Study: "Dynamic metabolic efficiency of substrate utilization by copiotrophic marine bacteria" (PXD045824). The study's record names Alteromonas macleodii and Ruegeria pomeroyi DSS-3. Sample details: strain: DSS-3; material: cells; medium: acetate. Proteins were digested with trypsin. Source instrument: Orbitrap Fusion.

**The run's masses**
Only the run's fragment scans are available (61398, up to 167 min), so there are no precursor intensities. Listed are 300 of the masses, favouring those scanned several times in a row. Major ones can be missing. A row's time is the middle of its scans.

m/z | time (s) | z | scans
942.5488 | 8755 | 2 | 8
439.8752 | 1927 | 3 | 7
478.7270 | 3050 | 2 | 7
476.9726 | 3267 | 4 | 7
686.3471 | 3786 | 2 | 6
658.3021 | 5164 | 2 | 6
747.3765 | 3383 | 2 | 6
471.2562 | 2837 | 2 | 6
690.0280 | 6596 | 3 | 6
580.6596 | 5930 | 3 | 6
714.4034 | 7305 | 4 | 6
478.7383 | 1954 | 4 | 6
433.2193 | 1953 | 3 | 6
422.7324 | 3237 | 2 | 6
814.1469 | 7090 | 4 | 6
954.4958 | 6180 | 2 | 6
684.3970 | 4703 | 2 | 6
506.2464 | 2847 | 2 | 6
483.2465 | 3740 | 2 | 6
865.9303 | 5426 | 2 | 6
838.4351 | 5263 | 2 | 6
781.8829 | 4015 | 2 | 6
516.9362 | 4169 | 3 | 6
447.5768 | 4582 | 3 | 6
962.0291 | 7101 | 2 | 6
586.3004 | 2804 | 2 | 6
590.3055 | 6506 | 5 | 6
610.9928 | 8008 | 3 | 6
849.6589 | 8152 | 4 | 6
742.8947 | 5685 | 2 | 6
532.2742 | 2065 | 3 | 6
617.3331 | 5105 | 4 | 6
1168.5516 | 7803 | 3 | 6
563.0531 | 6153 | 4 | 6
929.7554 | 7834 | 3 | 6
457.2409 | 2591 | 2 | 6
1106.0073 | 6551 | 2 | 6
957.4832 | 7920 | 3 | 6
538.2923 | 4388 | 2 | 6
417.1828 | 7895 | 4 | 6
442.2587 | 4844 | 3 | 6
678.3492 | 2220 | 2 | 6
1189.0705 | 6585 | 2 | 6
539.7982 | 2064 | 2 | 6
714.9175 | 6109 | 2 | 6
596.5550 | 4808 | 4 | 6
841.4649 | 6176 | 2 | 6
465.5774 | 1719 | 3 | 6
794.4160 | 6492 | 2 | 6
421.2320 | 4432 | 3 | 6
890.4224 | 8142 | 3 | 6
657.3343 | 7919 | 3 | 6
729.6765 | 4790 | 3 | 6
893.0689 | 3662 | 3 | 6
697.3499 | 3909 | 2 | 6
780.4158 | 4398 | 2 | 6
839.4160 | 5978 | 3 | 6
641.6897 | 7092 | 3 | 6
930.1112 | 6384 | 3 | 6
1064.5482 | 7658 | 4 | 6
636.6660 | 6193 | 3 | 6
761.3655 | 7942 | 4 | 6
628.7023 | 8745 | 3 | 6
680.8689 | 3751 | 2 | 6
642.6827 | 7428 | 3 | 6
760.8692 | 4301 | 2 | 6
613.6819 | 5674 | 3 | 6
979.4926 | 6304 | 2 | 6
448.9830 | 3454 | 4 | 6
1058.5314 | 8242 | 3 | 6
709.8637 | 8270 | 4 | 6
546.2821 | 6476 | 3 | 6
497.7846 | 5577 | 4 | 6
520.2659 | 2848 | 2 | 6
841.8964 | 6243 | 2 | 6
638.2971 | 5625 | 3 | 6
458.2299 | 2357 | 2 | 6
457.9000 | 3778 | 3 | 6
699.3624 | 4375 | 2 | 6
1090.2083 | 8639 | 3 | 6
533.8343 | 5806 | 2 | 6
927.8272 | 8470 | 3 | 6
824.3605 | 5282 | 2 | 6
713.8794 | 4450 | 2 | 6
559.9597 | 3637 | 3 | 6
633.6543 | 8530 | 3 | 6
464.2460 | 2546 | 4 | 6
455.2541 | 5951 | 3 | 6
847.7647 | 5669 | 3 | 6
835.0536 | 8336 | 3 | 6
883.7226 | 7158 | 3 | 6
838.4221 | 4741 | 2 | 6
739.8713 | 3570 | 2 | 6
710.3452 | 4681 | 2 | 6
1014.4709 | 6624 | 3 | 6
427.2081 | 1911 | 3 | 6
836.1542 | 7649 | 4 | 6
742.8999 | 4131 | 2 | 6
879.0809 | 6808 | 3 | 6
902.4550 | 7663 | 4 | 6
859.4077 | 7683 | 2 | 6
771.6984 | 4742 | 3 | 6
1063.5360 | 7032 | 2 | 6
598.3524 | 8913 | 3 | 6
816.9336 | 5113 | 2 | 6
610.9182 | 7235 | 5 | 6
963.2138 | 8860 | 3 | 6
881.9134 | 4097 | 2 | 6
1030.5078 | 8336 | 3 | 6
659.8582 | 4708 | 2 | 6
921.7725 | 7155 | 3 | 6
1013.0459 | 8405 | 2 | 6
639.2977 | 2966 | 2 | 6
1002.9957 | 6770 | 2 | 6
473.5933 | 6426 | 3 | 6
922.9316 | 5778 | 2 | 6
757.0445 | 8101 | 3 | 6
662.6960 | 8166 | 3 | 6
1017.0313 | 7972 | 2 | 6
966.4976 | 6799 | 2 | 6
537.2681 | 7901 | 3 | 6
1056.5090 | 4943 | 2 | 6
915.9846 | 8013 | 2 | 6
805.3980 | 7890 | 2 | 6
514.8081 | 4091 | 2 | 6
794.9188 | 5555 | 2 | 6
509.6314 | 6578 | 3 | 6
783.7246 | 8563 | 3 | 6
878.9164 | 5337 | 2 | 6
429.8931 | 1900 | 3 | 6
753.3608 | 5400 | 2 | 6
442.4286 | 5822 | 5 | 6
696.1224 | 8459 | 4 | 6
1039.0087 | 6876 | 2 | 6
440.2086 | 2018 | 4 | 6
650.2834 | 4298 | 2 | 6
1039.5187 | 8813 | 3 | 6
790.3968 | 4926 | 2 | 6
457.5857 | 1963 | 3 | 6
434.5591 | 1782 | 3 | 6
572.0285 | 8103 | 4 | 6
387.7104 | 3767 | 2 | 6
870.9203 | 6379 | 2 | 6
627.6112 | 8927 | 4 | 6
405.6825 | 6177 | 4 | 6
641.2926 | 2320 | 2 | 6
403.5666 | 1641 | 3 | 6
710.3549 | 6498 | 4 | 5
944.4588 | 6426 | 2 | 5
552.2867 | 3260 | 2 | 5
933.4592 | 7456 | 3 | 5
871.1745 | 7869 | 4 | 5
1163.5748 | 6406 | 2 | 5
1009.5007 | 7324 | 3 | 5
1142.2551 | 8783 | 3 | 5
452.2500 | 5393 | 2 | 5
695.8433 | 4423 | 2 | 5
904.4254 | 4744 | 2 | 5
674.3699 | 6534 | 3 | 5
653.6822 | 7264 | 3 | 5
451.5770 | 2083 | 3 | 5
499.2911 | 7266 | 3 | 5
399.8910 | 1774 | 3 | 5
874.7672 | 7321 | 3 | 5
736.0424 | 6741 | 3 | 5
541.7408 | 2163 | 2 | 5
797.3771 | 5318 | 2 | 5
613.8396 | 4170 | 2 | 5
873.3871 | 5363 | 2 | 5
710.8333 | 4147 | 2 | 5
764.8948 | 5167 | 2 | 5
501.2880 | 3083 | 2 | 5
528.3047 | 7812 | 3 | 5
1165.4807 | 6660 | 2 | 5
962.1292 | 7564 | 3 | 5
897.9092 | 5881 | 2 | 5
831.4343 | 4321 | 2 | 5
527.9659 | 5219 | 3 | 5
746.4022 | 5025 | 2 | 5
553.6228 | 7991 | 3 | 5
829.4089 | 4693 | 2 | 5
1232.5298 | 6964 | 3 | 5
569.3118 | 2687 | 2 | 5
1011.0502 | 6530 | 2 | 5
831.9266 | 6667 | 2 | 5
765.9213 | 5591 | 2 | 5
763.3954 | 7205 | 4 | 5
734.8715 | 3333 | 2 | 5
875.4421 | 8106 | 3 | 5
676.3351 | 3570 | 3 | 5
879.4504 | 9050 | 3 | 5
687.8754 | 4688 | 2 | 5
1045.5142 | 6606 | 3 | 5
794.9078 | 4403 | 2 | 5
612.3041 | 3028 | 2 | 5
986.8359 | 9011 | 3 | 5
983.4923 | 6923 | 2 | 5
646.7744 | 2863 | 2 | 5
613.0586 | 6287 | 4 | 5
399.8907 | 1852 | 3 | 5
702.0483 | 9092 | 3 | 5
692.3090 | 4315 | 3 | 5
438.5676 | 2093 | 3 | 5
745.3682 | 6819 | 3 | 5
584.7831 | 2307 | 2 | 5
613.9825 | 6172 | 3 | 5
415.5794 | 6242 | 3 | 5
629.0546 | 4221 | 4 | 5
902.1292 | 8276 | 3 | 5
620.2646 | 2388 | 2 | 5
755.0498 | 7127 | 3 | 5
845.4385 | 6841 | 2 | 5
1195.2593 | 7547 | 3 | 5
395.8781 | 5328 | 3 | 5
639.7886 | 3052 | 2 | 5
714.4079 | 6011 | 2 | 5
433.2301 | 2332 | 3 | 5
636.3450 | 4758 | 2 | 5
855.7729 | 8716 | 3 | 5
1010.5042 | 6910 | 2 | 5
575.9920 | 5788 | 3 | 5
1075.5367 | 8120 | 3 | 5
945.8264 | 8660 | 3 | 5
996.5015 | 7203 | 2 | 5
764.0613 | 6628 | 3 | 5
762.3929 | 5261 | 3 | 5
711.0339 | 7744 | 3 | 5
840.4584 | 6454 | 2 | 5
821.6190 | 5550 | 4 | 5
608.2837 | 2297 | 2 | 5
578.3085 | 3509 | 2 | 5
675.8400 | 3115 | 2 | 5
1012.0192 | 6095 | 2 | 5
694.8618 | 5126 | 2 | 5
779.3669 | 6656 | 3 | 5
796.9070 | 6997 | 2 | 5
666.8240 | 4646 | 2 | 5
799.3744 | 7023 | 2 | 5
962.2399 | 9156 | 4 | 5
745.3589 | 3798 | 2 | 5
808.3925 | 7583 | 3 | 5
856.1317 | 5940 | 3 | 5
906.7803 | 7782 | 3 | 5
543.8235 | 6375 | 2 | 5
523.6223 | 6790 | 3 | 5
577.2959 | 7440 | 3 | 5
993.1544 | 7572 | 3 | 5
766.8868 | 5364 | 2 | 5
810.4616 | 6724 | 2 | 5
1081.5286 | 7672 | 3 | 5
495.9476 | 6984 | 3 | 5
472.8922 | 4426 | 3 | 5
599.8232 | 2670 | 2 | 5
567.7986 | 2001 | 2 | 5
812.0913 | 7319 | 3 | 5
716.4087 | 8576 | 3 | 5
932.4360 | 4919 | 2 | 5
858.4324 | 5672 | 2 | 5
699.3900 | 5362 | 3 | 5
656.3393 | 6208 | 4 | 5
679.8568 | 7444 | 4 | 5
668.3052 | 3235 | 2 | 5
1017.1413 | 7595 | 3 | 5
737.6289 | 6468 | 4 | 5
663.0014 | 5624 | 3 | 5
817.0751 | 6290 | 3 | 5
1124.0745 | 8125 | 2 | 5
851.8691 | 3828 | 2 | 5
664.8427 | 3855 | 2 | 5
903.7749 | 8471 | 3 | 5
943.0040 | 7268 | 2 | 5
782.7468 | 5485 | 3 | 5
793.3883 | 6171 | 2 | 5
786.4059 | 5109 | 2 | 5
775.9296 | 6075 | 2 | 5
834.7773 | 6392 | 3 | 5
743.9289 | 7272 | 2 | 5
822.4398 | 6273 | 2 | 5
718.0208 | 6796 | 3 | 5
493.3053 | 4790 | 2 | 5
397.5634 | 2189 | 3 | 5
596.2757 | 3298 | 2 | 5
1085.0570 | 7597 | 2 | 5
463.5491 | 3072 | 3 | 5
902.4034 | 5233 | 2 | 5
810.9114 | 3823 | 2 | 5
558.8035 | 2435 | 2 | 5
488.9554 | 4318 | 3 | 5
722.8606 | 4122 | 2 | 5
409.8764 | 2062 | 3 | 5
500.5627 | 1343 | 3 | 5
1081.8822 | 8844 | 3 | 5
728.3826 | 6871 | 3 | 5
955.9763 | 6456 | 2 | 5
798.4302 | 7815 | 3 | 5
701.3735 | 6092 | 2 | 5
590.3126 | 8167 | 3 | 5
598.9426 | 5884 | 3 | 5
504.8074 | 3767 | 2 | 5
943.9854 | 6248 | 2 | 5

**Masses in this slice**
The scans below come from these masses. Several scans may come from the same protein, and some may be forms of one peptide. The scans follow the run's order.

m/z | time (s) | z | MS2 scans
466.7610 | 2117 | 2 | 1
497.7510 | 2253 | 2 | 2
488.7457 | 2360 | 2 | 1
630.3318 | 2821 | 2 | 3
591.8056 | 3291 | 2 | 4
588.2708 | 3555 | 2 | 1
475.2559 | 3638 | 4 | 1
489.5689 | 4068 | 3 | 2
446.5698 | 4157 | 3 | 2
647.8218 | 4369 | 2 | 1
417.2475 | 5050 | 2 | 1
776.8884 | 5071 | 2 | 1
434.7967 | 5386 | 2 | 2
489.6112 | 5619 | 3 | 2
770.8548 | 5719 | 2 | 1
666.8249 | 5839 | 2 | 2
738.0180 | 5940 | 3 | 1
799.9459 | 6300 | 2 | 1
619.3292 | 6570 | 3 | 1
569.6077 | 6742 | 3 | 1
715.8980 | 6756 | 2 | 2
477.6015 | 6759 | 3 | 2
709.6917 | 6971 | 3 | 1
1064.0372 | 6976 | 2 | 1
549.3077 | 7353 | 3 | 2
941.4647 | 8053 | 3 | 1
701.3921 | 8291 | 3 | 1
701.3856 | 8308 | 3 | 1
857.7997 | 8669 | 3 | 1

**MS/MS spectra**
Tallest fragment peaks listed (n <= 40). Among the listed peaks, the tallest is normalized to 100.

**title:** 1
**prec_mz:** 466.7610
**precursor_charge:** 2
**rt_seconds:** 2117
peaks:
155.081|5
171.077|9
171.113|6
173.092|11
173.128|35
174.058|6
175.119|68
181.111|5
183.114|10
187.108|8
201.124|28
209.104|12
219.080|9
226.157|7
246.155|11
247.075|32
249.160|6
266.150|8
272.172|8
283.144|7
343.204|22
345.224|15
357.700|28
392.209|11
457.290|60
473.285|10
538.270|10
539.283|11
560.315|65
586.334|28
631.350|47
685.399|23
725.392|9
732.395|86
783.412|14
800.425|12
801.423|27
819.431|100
Best candidate: ISTASQVAR (99%)
From: Membrane protein, putative (SPO2749, Q5LPV0)
Fragment annotation: 155.081 = int TA-H2O, 171.113 = int VA, 173.092 = int TA, 173.128 = a2, 175.119 = y1, 183.114 = b2-H2O, 201.124 = b2, 246.155 = y2, 345.224 = y3, 357.700 = y7-H2O²⁺, 473.285 = y4, 560.315 = y5, 631.350 = y6, 732.395 = y7, 801.423 = y8-H2O, 819.431 = y8

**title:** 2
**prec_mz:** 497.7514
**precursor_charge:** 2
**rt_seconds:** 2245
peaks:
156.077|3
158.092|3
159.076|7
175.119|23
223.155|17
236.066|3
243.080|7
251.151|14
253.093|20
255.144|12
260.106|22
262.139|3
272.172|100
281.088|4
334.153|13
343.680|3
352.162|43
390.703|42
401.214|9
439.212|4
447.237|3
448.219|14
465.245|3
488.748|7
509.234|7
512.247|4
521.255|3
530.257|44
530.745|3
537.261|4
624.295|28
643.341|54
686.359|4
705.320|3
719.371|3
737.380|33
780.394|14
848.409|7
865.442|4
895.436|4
Best candidate: VDHIEEPR (99%)
From: Elongation factor 4 (lepA, Q5LUS0)
Fragment annotation: 158.092 = y1-NH3, 175.119 = y1, 223.155 = int HI-CO, 251.151 = int HI, 253.093 = int DH, 255.144 = y2-NH3, 272.172 = y2, 334.153 = b3-H2O, 352.162 = b3, 390.703 = y6²⁺, 401.214 = y3, 439.212 = y7-H2O²⁺, 447.237 = b4-H2O, 448.219 = y7²⁺, 465.245 = b4, 488.748 = precursor-H2O²⁺, 509.234 = int HIEE, 512.247 = y4-H2O, 530.257 = y4, 643.341 = y5, 705.320 = b6-H2O, 780.394 = y6, 895.436 = y7
Likely co-fragmented peptide: MQISSSSTR [z=2] - 260.106 = b2, 537.261 = y5, 624.295 = y6, 737.380 = y7, 865.442 = y8

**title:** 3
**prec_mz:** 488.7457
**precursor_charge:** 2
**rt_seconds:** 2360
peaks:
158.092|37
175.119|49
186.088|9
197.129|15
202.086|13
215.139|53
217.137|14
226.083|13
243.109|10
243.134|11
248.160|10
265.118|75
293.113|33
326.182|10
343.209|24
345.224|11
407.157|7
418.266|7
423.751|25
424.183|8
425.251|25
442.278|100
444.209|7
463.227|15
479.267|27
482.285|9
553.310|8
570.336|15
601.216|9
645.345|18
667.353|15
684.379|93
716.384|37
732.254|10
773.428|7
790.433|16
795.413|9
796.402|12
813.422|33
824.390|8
Best candidate: YENQPGIR (99%)
From: Gamma-glutamyl kinase (SPO2035, Q5LRT9)
Fragment annotation: 158.092 = y1-NH3, 175.119 = y1, 243.109 = int NQ, 265.118 = a2, 293.113 = b2, 345.224 = y3, 407.157 = b3, 425.251 = y4-NH3, 442.278 = y4, 553.310 = y5-NH3, 570.336 = y5, 667.353 = y6-NH3, 684.379 = y6, 795.413 = y7-H2O, 796.402 = y7-NH3, 813.422 = y7

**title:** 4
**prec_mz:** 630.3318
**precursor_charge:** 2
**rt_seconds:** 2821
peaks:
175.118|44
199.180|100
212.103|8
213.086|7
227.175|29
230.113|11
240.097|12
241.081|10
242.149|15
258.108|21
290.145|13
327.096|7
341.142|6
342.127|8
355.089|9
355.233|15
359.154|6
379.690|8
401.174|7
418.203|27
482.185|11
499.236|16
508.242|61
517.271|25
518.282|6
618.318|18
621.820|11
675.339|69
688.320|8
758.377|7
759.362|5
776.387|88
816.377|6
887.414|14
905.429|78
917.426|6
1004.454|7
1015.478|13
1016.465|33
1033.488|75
Best candidate: LIQETGTVQDR (99%)
From: Elongation factor 4 (lepA, Q5LUS0)
Fragment annotation: 175.118 = y1, 199.180 = a2, 227.175 = b2, 230.113 = int QE-CO, 240.097 = int QE-H2O, 242.149 = int IQ, 258.108 = int QE, 290.145 = y2, 341.142 = int QET-H2O, 355.233 = b3, 359.154 = int QET, 379.690 = y7-H2O²⁺, 401.174 = y3-NH3, 418.203 = y3, 508.242 = y9-H2O²⁺, 517.271 = y4, 618.318 = y5, 621.820 = precursor-NH3²⁺, 675.339 = y6, 758.377 = y7-H2O, 759.362 = y7-NH3, 776.387 = y7, 887.414 = y8-H2O, 905.429 = y8, 1015.478 = y9-H2O, 1016.465 = y9-NH3, 1033.488 = y9

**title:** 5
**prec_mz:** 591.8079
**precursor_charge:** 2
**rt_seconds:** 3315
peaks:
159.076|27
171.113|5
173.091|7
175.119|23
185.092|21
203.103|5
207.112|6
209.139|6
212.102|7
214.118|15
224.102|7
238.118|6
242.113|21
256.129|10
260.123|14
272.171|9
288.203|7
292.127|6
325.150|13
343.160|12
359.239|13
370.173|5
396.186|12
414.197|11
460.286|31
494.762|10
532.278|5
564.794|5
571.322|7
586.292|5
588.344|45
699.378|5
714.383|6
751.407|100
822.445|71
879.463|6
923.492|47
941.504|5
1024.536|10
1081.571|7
Best candidate: TGTTAYQTALR (99%)
From: Gamma-glutamyl kinase (SPO2035, Q5LRT9)
Fragment annotation: 159.076 = b2, 173.091 = int TA, 175.119 = y1, 185.092 = int TT-H2O, 203.103 = int TT, 242.113 = b3-H2O, 260.123 = b3, 288.203 = y2, 292.127 = int YQ, 343.160 = b4-H2O, 359.239 = y3, 414.197 = b5-H2O, 460.286 = y4, 532.278 = y10-H2O²⁺, 571.322 = y5-NH3, 588.344 = y5, 751.407 = y6, 822.445 = y7, 923.492 = y8, 1024.536 = y9, 1081.571 = y10

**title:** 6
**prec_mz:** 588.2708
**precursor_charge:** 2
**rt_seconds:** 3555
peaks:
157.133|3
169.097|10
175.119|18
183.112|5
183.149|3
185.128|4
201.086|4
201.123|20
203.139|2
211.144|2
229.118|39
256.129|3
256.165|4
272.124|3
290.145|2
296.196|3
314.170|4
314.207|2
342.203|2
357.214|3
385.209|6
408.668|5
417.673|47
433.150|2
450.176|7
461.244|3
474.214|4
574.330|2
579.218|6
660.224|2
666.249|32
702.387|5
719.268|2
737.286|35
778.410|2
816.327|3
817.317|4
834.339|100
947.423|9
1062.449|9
Best candidate: IDLPASEC[+57.0215]DR (99%)
From: Elongation factor 4 (lepA, Q5LUS0)
Fragment annotation: 169.097 = int PA, 175.119 = y1, 183.149 = int LP-CO, 201.123 = a2, 211.144 = int LP, 229.118 = b2, 256.129 = int PAS, 290.145 = y2, 314.207 = a3, 342.203 = b3, 408.668 = y7-H2O²⁺, 417.673 = y7²⁺, 433.150 = y3-NH3, 450.176 = y3, 474.214 = y8²⁺, 579.218 = y4, 660.224 = int PASEC[+57.0215]D, 666.249 = y5, 737.286 = y6, 816.327 = y7-H2O, 817.317 = y7-NH3, 834.339 = y7, 947.423 = y8, 1062.449 = y9

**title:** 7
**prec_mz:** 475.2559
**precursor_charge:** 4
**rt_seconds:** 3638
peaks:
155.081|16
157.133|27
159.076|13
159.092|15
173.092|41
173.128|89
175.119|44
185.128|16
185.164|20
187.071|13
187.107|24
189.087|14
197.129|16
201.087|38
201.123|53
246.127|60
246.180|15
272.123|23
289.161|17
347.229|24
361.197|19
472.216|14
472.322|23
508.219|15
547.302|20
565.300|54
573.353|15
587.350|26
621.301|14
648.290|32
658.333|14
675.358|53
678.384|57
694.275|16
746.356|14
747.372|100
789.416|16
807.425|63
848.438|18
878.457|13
Best candidate: unassigned

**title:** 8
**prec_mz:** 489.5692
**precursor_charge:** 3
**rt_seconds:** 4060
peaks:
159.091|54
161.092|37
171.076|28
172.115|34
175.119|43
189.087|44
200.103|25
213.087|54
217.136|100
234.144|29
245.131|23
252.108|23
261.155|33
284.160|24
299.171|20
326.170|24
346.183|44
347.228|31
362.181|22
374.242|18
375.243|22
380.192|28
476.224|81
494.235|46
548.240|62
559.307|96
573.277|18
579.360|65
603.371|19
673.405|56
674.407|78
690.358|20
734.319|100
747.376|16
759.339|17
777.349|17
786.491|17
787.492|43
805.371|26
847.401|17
Best candidate: ELHNPADMPDLSK (99%)
From: Elongation factor 4 (lepA, Q5LUS0)
Fragment annotation: 234.144 = y2, 326.170 = int PDL, 347.228 = y3, 362.181 = b3-H2O, 380.192 = b3, 476.224 = b4-H2O, 494.235 = b4, 559.307 = y5, 573.277 = b5-H2O, 759.339 = b7-H2O, 777.349 = b7, 805.371 = y7

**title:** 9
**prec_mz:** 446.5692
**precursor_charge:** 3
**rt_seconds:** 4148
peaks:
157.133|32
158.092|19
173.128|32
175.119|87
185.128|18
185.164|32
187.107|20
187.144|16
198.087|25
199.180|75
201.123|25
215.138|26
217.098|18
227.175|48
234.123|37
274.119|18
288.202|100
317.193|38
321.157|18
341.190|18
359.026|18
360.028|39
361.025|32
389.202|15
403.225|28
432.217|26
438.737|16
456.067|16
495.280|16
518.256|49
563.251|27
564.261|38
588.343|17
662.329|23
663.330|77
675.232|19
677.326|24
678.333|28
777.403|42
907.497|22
Best candidate: NFSIVAHIDHGK (90%)
From: Elongation factor 4 (lepA, Q5LUS0)
Fragment annotation: 187.107 = y2-NH3, 234.123 = a2, 321.157 = a3, 341.190 = y3, 389.202 = y7²⁺, 438.737 = y8²⁺, 495.280 = y9²⁺, 777.403 = y7

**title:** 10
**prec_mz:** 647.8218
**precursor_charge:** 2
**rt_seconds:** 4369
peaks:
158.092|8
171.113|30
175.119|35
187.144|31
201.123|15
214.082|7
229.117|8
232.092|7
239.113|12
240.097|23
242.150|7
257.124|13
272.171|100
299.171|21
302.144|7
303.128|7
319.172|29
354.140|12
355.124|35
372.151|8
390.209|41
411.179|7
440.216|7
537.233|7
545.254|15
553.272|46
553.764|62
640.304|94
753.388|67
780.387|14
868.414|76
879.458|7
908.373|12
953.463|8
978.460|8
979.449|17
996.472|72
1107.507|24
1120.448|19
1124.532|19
Best candidate: GIQQDLSYAGSR (99%)
From: Elongation factor 4 (lepA, Q5LUS0)
Fragment annotation: 158.092 = y1-NH3, 171.113 = b2, 175.119 = y1, 201.123 = int LS, 229.117 = int DL, 242.150 = int IQ, 257.124 = int QQ, 299.171 = b3, 302.144 = y3-NH3, 319.172 = y3, 372.151 = int QQD, 390.209 = y4, 553.272 = y5, 553.764 = y10-H2O²⁺, 640.304 = y6, 753.388 = y7, 868.414 = y8, 978.460 = y9-H2O, 979.449 = y9-NH3, 996.472 = y9, 1107.507 = y10-NH3, 1124.532 = y10

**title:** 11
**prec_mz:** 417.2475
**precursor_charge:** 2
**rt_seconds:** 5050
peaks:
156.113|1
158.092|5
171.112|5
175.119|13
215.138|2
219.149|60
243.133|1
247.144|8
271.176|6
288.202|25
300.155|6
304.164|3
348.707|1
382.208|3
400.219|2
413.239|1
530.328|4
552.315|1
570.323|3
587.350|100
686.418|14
Best candidate: FVGIELR (99%)
From: RDD family protein (SPO2568, Q5LQC4)
Fragment annotation: 158.092 = y1-NH3, 171.112 = int GI, 175.119 = y1, 215.138 = int IE-CO, 219.149 = a2, 243.133 = int IE, 247.144 = b2, 271.176 = y2-NH3, 288.202 = y2, 300.155 = int GIE, 304.164 = b3, 400.219 = y3-NH3, 413.239 = int GIEL, 530.328 = y4, 570.323 = y5-NH3, 587.350 = y5, 686.418 = y6

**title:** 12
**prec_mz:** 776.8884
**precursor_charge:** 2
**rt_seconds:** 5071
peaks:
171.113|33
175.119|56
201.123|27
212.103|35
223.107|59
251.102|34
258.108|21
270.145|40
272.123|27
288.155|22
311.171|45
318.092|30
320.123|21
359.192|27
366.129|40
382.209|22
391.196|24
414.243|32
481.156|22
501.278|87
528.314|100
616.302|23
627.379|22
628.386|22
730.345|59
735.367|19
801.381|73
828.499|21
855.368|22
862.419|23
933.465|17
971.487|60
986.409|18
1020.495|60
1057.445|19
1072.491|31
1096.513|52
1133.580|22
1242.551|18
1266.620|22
Best candidate: not identified

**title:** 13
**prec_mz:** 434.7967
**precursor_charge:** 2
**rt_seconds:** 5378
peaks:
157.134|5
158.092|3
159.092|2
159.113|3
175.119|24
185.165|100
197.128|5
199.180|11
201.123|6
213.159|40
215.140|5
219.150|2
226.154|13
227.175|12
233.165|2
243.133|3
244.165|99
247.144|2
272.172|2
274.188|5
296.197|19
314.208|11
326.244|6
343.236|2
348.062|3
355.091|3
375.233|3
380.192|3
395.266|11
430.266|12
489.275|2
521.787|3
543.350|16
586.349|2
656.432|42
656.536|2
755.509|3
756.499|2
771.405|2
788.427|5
Best candidate: LVLLSVPK (99%)
From: Gamma-glutamyl kinase (SPO2035, Q5LRT9)
Fragment annotation: 185.165 = a2, 197.128 = int VP, 199.180 = int LL-CO, 201.123 = int LS, 213.159 = b2, 226.154 = y2-H2O, 227.175 = int LL, 244.165 = y2, 296.197 = int LLS-H2O, 314.208 = int LLS, 326.244 = b3, 343.236 = y3, 430.266 = y4, 543.350 = y5, 656.432 = y6, 755.509 = y7

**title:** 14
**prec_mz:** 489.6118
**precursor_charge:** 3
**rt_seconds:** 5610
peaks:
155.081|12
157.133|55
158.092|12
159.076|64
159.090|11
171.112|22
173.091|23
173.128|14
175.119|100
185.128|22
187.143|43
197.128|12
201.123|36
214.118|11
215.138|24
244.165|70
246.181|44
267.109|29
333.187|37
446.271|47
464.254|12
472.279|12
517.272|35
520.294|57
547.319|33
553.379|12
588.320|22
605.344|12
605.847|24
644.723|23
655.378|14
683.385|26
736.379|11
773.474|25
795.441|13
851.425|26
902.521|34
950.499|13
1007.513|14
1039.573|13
Best candidate: TGVGIHETLEAIVK (99%)
From: Elongation factor 4 (lepA, Q5LUS0)
Fragment annotation: 159.076 = b2, 214.118 = int GVG, 246.181 = y2, 520.294 = y9²⁺, 605.344 = y11²⁺, 683.385 = y13²⁺, 773.474 = y7, 902.521 = y8, 1039.573 = y9

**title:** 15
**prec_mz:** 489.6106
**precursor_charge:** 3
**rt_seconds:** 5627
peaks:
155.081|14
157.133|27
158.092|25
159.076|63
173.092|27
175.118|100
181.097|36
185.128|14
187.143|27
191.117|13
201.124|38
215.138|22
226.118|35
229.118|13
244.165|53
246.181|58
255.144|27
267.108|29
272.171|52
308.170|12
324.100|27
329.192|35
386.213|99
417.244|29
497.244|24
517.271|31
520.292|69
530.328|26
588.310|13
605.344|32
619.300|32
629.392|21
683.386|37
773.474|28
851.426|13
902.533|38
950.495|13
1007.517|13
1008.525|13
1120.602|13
Same precursor as scan 14 and at about the same time. Recurring here: scan 14's b2, y2, y7, y9²⁺, y11²⁺ and y13²⁺.
Best candidate: TGVGIHETLEAIVK (99%)
From: Elongation factor 4 (lepA, Q5LUS0)
Fragment annotation: 159.076 = b2, 246.181 = y2, 308.170 = int GIH, 520.292 = y9²⁺, 605.344 = y11²⁺, 683.386 = y13²⁺, 773.474 = y7

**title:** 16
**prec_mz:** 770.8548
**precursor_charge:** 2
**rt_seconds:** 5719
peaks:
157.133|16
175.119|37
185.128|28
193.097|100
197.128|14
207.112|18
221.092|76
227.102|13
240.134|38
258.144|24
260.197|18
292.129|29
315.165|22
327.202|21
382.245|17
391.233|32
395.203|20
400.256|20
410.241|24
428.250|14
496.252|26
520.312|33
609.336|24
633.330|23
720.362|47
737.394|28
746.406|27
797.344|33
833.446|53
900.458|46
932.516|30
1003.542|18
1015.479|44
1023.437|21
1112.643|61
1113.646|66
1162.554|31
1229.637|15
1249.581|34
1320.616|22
Best candidate: GYASFDYQLTGYR (99%)
From: Elongation factor 4 (lepA, Q5LUS0)
Fragment annotation: 175.119 = y1, 193.097 = a2, 221.092 = b2, 292.129 = b3, 395.203 = y3, 496.252 = y4, 609.336 = y5, 720.362 = y6-NH3, 737.394 = y6, 900.458 = y7, 1015.479 = y8, 1162.554 = y9, 1249.581 = y10, 1320.616 = y11
Likely co-fragmented peptide: ALAGPEAVLSGSGLSGR [z=2] - 185.128 = b2, 410.241 = b5, 633.330 = y7, 833.446 = y9, 932.516 = y10

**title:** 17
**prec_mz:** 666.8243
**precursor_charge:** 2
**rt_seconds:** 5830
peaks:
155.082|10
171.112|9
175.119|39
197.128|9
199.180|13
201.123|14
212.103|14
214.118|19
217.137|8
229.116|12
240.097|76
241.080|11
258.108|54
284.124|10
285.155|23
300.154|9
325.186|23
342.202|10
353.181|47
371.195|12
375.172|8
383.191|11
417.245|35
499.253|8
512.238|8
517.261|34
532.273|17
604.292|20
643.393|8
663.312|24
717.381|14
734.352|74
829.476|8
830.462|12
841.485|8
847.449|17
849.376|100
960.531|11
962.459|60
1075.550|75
Best candidate: EQLLDAMDIER (99%)
From: Elongation factor 4 (lepA, Q5LUS0)
Fragment annotation: 175.119 = y1, 201.123 = int LD-CO, 229.116 = int LD, 240.097 = b2-H2O, 241.080 = b2-NH3, 258.108 = b2, 300.154 = int LDA, 342.202 = int LLD, 353.181 = b3-H2O, 371.195 = b3, 417.245 = y3, 532.273 = y4, 663.312 = y5, 734.352 = y6, 849.376 = y7, 962.459 = y8, 1075.550 = y9

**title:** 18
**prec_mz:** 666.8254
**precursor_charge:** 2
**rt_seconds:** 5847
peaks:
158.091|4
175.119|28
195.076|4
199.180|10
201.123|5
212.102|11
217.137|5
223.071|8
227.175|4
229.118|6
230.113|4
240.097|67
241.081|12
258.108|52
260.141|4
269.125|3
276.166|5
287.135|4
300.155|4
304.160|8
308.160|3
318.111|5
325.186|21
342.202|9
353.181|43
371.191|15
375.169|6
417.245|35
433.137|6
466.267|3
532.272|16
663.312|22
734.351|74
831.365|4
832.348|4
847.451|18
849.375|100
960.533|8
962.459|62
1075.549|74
The same precursor as scan 17 and at about the same time. Shared peaks include that scan's y1, y3, y4, y5, y6, y7, y8 and y9.
Best candidate: EQLLDAMDIER (99%)
From: Elongation factor 4 (lepA, Q5LUS0)
Fragment annotation: 158.091 = y1-NH3, 175.119 = y1, 199.180 = int LL-CO, 201.123 = int LD-CO, 227.175 = int LL, 229.118 = int LD, 230.113 = a2, 240.097 = b2-H2O, 241.081 = b2-NH3, 258.108 = b2, 287.135 = y2-NH3, 300.155 = int LDA, 304.160 = y2, 318.111 = int DAM, 342.202 = int LLD, 353.181 = b3-H2O, 371.191 = b3, 417.245 = y3, 433.137 = int DAMD, 466.267 = b4-H2O, 532.272 = y4, 663.312 = y5, 734.351 = y6, 831.365 = y7-H2O, 832.348 = y7-NH3, 849.375 = y7, 962.459 = y8, 1075.549 = y9

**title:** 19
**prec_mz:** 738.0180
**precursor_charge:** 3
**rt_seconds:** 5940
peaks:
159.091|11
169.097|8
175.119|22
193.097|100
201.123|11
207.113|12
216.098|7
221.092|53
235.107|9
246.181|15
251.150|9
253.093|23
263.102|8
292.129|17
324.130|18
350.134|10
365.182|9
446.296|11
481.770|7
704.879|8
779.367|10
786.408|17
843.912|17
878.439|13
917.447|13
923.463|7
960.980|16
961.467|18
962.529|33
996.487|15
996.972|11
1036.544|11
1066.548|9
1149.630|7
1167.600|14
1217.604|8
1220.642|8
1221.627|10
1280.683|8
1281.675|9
Compared with scan 16, the neutral mass is about 671.34 Da heavier. The peaks in common include scan 16's b2 and b3. Moved by the same mass: scan 16's y3 to 1066.548 (y9 here), y4 to 1167.600 (y10 here), y5 to 1280.683 (y11 here).
Best candidate: GYASFDYQLTGYREDSLVK (90%)
From: Elongation factor 4 (lepA, Q5LUS0)
Fragment annotation: 193.097 = a2, 201.123 = int SL, 207.113 = int YA-CO, 221.092 = b2, 235.107 = int YA, 246.181 = y2, 263.102 = int FD, 292.129 = b3, 350.134 = int SFD, 446.296 = y4, 704.879 = y12²⁺, 786.408 = y13²⁺, 843.912 = y14²⁺, 917.447 = y15²⁺, 996.487 = y17²⁺, 1066.548 = y9, 1167.600 = y10, 1280.683 = y11

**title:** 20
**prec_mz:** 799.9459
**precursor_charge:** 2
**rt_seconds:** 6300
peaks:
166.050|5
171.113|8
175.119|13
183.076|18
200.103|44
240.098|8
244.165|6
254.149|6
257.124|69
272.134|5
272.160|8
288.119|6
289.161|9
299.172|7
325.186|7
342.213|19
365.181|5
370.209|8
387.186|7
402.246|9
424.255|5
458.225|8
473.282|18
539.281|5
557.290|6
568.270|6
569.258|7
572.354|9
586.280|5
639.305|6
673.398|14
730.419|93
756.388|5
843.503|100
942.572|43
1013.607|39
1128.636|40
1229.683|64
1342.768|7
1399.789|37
Best candidate: AQGLTDAVLGTVALNR (99%)
From: RDD family protein (SPO2568, Q5LQC4)
Fragment annotation: 171.113 = int GL, 175.119 = y1, 183.076 = b2-NH3, 200.103 = b2, 240.098 = b3-NH3, 254.149 = int GLT-H2O, 257.124 = b3, 272.134 = y2-NH3, 272.160 = int GLT, 288.119 = int TDA, 289.161 = y2, 299.172 = int QGL, 342.213 = a4, 370.209 = b4, 387.186 = int GLTD, 402.246 = y3, 473.282 = y4, 568.270 = b6-H2O, 569.258 = b6-NH3, 572.354 = y5, 586.280 = b6, 639.305 = b7-H2O, 673.398 = y6, 730.419 = y7, 756.388 = b8, 843.503 = y8, 942.572 = y9, 1013.607 = y10, 1128.636 = y11, 1229.683 = y12, 1342.768 = y13, 1399.789 = y14

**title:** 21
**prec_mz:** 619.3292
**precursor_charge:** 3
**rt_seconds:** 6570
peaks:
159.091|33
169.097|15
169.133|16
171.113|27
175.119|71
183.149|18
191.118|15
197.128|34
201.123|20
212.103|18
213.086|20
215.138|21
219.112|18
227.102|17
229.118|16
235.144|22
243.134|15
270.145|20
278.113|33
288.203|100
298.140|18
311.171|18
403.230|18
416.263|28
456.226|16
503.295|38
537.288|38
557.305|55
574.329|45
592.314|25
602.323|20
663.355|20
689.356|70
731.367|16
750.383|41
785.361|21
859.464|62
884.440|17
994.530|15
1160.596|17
Best candidate: VAEQIEDVIGIDASGAIR (99%)
From: Elongation factor 4 (lepA, Q5LUS0)
Fragment annotation: 171.113 = b2, 175.119 = y1, 201.123 = int ID-CO, 215.138 = int IE-CO, 229.118 = int ID, 243.134 = int IE, 288.203 = y2, 416.263 = y4, 503.295 = y5, 557.305 = y6-NH3, 574.329 = y6, 689.356 = y7, 785.361 = b7, 859.464 = y9, 884.440 = b8

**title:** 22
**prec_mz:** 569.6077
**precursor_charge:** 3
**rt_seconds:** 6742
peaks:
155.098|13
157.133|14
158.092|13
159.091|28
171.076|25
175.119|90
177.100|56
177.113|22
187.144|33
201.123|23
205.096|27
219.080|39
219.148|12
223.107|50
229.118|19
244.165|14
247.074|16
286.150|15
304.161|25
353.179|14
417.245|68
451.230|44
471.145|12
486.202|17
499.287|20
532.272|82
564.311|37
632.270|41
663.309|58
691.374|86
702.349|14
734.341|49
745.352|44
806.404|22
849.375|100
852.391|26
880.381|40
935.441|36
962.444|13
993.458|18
Against scan 18, this peptide measures about 374.17 Da heavier. Shared peaks include scan 18's y1, y2, y3, y4, y5 and y7. Moved by the same mass: that scan's b2 to 632.270 (b5 here), b3 to 745.352 (b6 here).
Best candidate: DMKEQLLDAMDIER (99%)
From: Elongation factor 4 (lepA, Q5LUS0)
Fragment annotation: 158.092 = y1-NH3, 175.119 = y1, 201.123 = int LD-CO, 219.080 = a2, 229.118 = int LD, 247.074 = b2, 286.150 = y2-H2O, 304.161 = y2, 417.245 = y3, 486.202 = b4-H2O, 499.287 = int KEQL, 532.272 = y4, 632.270 = b5, 663.309 = y5, 745.352 = b6, 849.375 = y7

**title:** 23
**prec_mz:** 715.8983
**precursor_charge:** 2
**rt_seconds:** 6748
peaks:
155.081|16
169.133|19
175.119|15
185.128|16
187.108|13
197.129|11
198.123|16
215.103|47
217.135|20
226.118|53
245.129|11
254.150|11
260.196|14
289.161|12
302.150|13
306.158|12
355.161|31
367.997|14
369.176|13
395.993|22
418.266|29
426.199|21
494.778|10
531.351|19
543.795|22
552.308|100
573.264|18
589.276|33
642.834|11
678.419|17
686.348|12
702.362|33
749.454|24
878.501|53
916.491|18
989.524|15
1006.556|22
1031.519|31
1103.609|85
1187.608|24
Best candidate: VDIPQEAFISALK (99%)
From: Elongation factor 4 (lepA, Q5LUS0)
Fragment annotation: 185.128 = int AL, 187.108 = a2, 198.123 = int PQ-CO, 215.103 = b2, 226.118 = int PQ, 260.196 = y2, 355.161 = int PQE, 418.266 = y4, 426.199 = int PQEA, 494.778 = y9-H2O²⁺, 531.351 = y5, 543.795 = y10-NH3²⁺, 552.308 = y10²⁺, 573.264 = int PQEAF, 678.419 = y6, 686.348 = int PQEAFI, 749.454 = y7, 878.501 = y8, 989.524 = y9-NH3, 1006.556 = y9, 1103.609 = y10
Likely co-fragmented peptide: FPGVDTILGPEMR [z=2] - 175.119 = y1, 245.129 = b2, 302.150 = b3, 306.158 = y2, 589.276 = y5, 702.362 = y6, 916.491 = y8, 1031.519 = y9, 1187.608 = y11

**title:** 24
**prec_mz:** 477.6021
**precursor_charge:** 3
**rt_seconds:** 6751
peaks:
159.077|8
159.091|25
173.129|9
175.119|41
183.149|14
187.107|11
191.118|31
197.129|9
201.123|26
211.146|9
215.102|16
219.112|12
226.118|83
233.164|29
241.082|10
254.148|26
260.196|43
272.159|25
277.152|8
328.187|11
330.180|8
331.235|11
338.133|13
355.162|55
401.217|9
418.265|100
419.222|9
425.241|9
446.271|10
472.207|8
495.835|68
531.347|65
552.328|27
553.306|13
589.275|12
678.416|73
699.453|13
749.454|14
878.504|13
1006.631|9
The same neutral mass as scan 23, in a different charge state and at about the same time. Recurring here: that scan's b2, y2, y4, y5, y6, y7 and y8.
Best candidate: VDIPQEAFISALK (99%)
From: Elongation factor 4 (lepA, Q5LUS0)
Fragment annotation: 159.077 = int SA, 183.149 = int IP-CO, 187.107 = a2, 191.118 = int AF-CO, 201.123 = y4-NH3²⁺, 211.146 = int IP, 215.102 = b2, 219.112 = int AF, 226.118 = int PQ, 254.148 = int ISA-H2O, 260.196 = y2, 272.159 = int ISA, 328.187 = b3, 331.235 = y3, 355.162 = int PQE, 418.265 = y4, 425.241 = b4, 531.347 = y5, 553.306 = b5, 678.416 = y6, 749.454 = y7, 878.504 = y8

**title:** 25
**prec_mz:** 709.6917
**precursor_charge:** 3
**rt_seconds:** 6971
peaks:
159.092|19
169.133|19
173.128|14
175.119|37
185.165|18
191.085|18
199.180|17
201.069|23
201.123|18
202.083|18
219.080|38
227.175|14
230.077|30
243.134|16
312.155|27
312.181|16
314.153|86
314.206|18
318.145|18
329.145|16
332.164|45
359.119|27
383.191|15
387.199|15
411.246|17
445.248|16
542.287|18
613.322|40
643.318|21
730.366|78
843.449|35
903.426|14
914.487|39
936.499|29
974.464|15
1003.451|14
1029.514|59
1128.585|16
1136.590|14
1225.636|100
Best candidate: MSILVNDEPVDALSTMVHR (99%)
From: Elongation factor 4 (lepA, Q5LUS0)
Fragment annotation: 173.128 = int SI-CO, 175.119 = y1, 191.085 = a2, 199.180 = int IL-CO, 201.069 = b2-H2O, 201.123 = int SI, 202.083 = int ND-CO, 219.080 = b2, 227.175 = int IL, 230.077 = int ND, 312.155 = int PVD, 312.181 = y2, 314.153 = b3-H2O, 314.206 = int SIL, 329.145 = int VND, 332.164 = b3, 359.119 = int NDE, 383.191 = int PVDA, 411.246 = y3, 445.248 = b4, 542.287 = y4, 613.322 = y11²⁺, 730.366 = y6, 843.449 = y7, 914.487 = y8, 1029.514 = y9, 1128.585 = y10, 1225.636 = y11

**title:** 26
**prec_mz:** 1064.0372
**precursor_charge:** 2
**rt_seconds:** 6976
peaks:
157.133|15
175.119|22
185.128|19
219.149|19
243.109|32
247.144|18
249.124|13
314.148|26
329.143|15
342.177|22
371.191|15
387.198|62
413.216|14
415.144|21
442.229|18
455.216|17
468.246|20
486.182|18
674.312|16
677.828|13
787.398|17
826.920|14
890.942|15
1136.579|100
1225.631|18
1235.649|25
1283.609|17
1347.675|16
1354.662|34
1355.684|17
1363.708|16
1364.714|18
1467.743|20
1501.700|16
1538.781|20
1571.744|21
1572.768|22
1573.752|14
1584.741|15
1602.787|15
Best candidate: AIADALAEDNELILATDPDR at M+1 (85%); none of these (15%)
Fragment annotation: 157.133 = a2, 175.119 = y1, 185.128 = b2, 371.191 = b4, 387.198 = y3, 442.229 = b5, 674.312 = y6, 677.828 = y12-NH3²⁺, 787.398 = y7, 1354.662 = y12-NH3, 1571.744 = y14
Likely co-fragmented peptide: VFTGSDGVQVPLEDTISSFK [z=2] - 247.144 = b2, 468.246 = y4, 1136.579 = y10, 1235.649 = y11, 1363.708 = y12

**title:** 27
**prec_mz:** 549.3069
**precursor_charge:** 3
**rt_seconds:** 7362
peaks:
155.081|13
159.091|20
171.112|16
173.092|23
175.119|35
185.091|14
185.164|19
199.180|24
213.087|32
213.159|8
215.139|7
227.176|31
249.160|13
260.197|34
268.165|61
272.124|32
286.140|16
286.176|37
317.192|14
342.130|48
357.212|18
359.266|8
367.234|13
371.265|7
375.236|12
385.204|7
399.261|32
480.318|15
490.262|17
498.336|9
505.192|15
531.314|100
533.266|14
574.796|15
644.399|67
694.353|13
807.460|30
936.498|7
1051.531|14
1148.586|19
Best candidate: ATILVPDEYLGDVLK (99%)
From: Elongation factor 4 (lepA, Q5LUS0)
Fragment annotation: 155.081 = b2-H2O, 171.112 = int LG, 173.092 = b2, 185.091 = int PD-CO, 185.164 = int LV-CO, 199.180 = int IL-CO, 213.087 = int PD, 213.159 = int LV, 215.139 = int TI, 227.176 = int IL, 260.197 = y2, 268.165 = b3-H2O, 272.124 = int GDV, 286.140 = int LGD, 286.176 = b3, 342.130 = int PDE, 359.266 = y3, 371.265 = a4, 399.261 = b4, 480.318 = b5-H2O, 505.192 = int PDEY, 531.314 = y5, 574.796 = y10²⁺, 644.399 = y6, 807.460 = y7, 936.498 = y8, 1051.531 = y9, 1148.586 = y10

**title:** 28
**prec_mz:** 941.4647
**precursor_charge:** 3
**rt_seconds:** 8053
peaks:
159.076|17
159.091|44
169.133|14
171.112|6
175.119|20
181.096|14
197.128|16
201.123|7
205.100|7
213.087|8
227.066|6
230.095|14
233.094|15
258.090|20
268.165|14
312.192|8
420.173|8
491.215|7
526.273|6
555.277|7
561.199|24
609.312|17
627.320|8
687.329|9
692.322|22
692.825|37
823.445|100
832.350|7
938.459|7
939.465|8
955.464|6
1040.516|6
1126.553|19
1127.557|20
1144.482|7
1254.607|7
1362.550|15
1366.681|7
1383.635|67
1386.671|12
Best candidate: no reliable match

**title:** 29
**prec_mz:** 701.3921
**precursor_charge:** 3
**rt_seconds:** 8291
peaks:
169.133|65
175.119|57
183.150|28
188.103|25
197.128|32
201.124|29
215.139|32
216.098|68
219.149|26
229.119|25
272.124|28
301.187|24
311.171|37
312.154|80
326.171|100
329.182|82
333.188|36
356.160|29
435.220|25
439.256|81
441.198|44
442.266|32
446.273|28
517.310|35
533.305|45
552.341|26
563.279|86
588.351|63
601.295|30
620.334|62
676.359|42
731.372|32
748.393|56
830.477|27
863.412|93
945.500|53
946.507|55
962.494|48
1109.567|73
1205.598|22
Best candidate: NTLIPLDLIFVDQSGTVTR (90%)
From: DUF192 domain-containing protein (SPO2139, Q5LRI9)
Fragment annotation: 175.119 = y1, 188.103 = a2, 197.128 = int TL-H2O, 201.124 = int TV, 215.139 = int TL, 216.098 = b2, 229.119 = int LD, 301.187 = a3, 311.171 = b3-H2O, 312.154 = b3-NH3, 326.171 = int PLD, 329.182 = b3, 439.256 = int IPLD, 442.266 = b4, 533.305 = y5, 552.341 = int PLDLI, 620.334 = y6, 731.372 = y7-NH3, 748.393 = y7, 863.412 = y8, 962.494 = y9, 1109.567 = y10

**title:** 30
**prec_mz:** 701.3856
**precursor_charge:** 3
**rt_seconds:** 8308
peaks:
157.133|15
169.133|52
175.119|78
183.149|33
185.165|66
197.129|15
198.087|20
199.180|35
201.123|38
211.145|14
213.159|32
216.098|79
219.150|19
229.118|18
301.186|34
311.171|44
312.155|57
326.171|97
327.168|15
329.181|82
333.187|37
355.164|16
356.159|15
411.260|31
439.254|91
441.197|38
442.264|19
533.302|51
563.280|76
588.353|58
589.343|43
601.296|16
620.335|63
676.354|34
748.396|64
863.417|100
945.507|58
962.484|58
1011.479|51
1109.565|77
The same precursor as scan 29 and at about the same time. Recurring here: scan 29's b4, y1, y5, y6, y7, y8, y9 and y10.
Best candidate: NTLIPLDLIFVDQSGTVTR (99%)
From: DUF192 domain-containing protein (SPO2139, Q5LRI9)
Fragment annotation: 175.119 = y1, 183.149 = int IP-CO, 198.087 = b2-H2O, 201.123 = int TV, 211.145 = int IP, 216.098 = b2, 229.118 = int LD, 301.186 = a3, 311.171 = b3-H2O, 312.155 = b3-NH3, 326.171 = int PLD, 329.181 = b3, 439.254 = int IPLD, 442.264 = b4, 533.302 = y5, 620.335 = y6, 748.396 = y7, 863.417 = y8, 962.484 = y9, 1109.565 = y10

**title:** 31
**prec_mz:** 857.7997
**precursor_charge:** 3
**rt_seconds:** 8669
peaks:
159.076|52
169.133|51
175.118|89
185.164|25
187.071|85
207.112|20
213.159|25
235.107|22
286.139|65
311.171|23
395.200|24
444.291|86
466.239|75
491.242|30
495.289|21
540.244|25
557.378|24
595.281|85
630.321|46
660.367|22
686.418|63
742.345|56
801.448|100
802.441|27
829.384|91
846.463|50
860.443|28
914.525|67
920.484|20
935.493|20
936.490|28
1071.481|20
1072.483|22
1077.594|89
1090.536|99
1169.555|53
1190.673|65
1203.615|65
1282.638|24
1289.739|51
Best candidate: GAFSPVAPAGDQAIVLYLDELGLVR (90%)
From: Membrane protein, putative (SPO2749, Q5LPV0)
Fragment annotation: 175.118 = y1, 444.291 = y4, 557.378 = y5, 630.321 = b7, 686.418 = y6, 801.448 = y7, 914.525 = y8, 1077.594 = y9, 1169.555 = b13, 1190.673 = y10, 1282.638 = b14, 1289.739 = y11

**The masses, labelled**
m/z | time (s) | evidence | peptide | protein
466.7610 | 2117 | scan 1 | ISTASQVAR | Membrane protein, putative (Q5LPV0)
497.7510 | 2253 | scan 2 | VDHIEEPR | lepA
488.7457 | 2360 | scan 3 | YENQPGIR | Gamma-glutamyl kinase (Q5LRT9)
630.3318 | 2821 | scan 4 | LIQETGTVQDR | lepA
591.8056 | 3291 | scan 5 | TGTTAYQTALR | Gamma-glutamyl kinase (Q5LRT9)
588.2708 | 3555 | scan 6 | IDLPASEC[+57.0215]DR | lepA
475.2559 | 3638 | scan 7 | unassigned | -
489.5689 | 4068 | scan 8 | ELHNPADMPDLSK | lepA
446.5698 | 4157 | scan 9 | NFSIVAHIDHGK | lepA
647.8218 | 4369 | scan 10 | GIQQDLSYAGSR | lepA
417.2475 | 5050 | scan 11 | FVGIELR | RDD family protein (Q5LQC4)
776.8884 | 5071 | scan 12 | unassigned | -
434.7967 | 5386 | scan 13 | LVLLSVPK | Gamma-glutamyl kinase (Q5LRT9)
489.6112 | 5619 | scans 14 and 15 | TGVGIHETLEAIVK | lepA
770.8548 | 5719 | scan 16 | GYASFDYQLTGYR | lepA
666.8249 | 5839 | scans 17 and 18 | EQLLDAMDIER | lepA
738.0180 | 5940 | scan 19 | GYASFDYQLTGYREDSLVK | lepA
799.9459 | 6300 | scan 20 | AQGLTDAVLGTVALNR | RDD family protein (Q5LQC4)
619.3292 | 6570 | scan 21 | VAEQIEDVIGIDASGAIR | lepA
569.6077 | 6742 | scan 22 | DMKEQLLDAMDIER | lepA
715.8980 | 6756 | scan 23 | VDIPQEAFISALK | lepA
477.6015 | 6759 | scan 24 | VDIPQEAFISALK | lepA
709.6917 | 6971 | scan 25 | MSILVNDEPVDALSTMVHR | lepA
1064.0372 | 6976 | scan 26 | AIADALAEDNELILATDPDR at M+1 | -
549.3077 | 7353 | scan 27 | ATILVPDEYLGDVLK | lepA
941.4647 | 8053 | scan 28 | unassigned | -
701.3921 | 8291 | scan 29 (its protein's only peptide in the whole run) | NTLIPLDLIFVDQSGTVTR | DUF192 domain-containing protein (Q5LRI9) (rests on one peptide)
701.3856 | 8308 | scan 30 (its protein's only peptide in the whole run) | NTLIPLDLIFVDQSGTVTR | DUF192 domain-containing protein (Q5LRI9) (rests on one peptide)
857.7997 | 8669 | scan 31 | GAFSPVAPAGDQAIVLYLDELGLVR | Membrane protein, putative (Q5LPV0)

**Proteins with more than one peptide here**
- Scans 1 and 31: 2 peptides of Membrane protein, putative (SPO2749, Q5LPV0). These scans cover residues 374-382 and 505-529 of its 591 residues.
- Scans 2, 4, 6, 8, 9, 10, 14, 15, 16, 17, 18, 19, 21, 22, 23, 24, 25 and 27: 15 peptides of Elongation factor 4 (lepA, Q5LUS0). These scans cover residues 9-20, 27-51, 136-163, 168-181, 386-406, 409-423, 430-441, 467-504 and 584-596 of its 599 residues.
- Scans 3, 5 and 13: 3 peptides of Gamma-glutamyl kinase (SPO2035, Q5LRT9). These scans cover residues 9-27 and 141-148 of its 197 residues.
- Scans 11 and 20: 2 peptides of RDD family protein (SPO2568, Q5LQC4). These scans cover residues 78-84 and 126-141 of its 145 residues.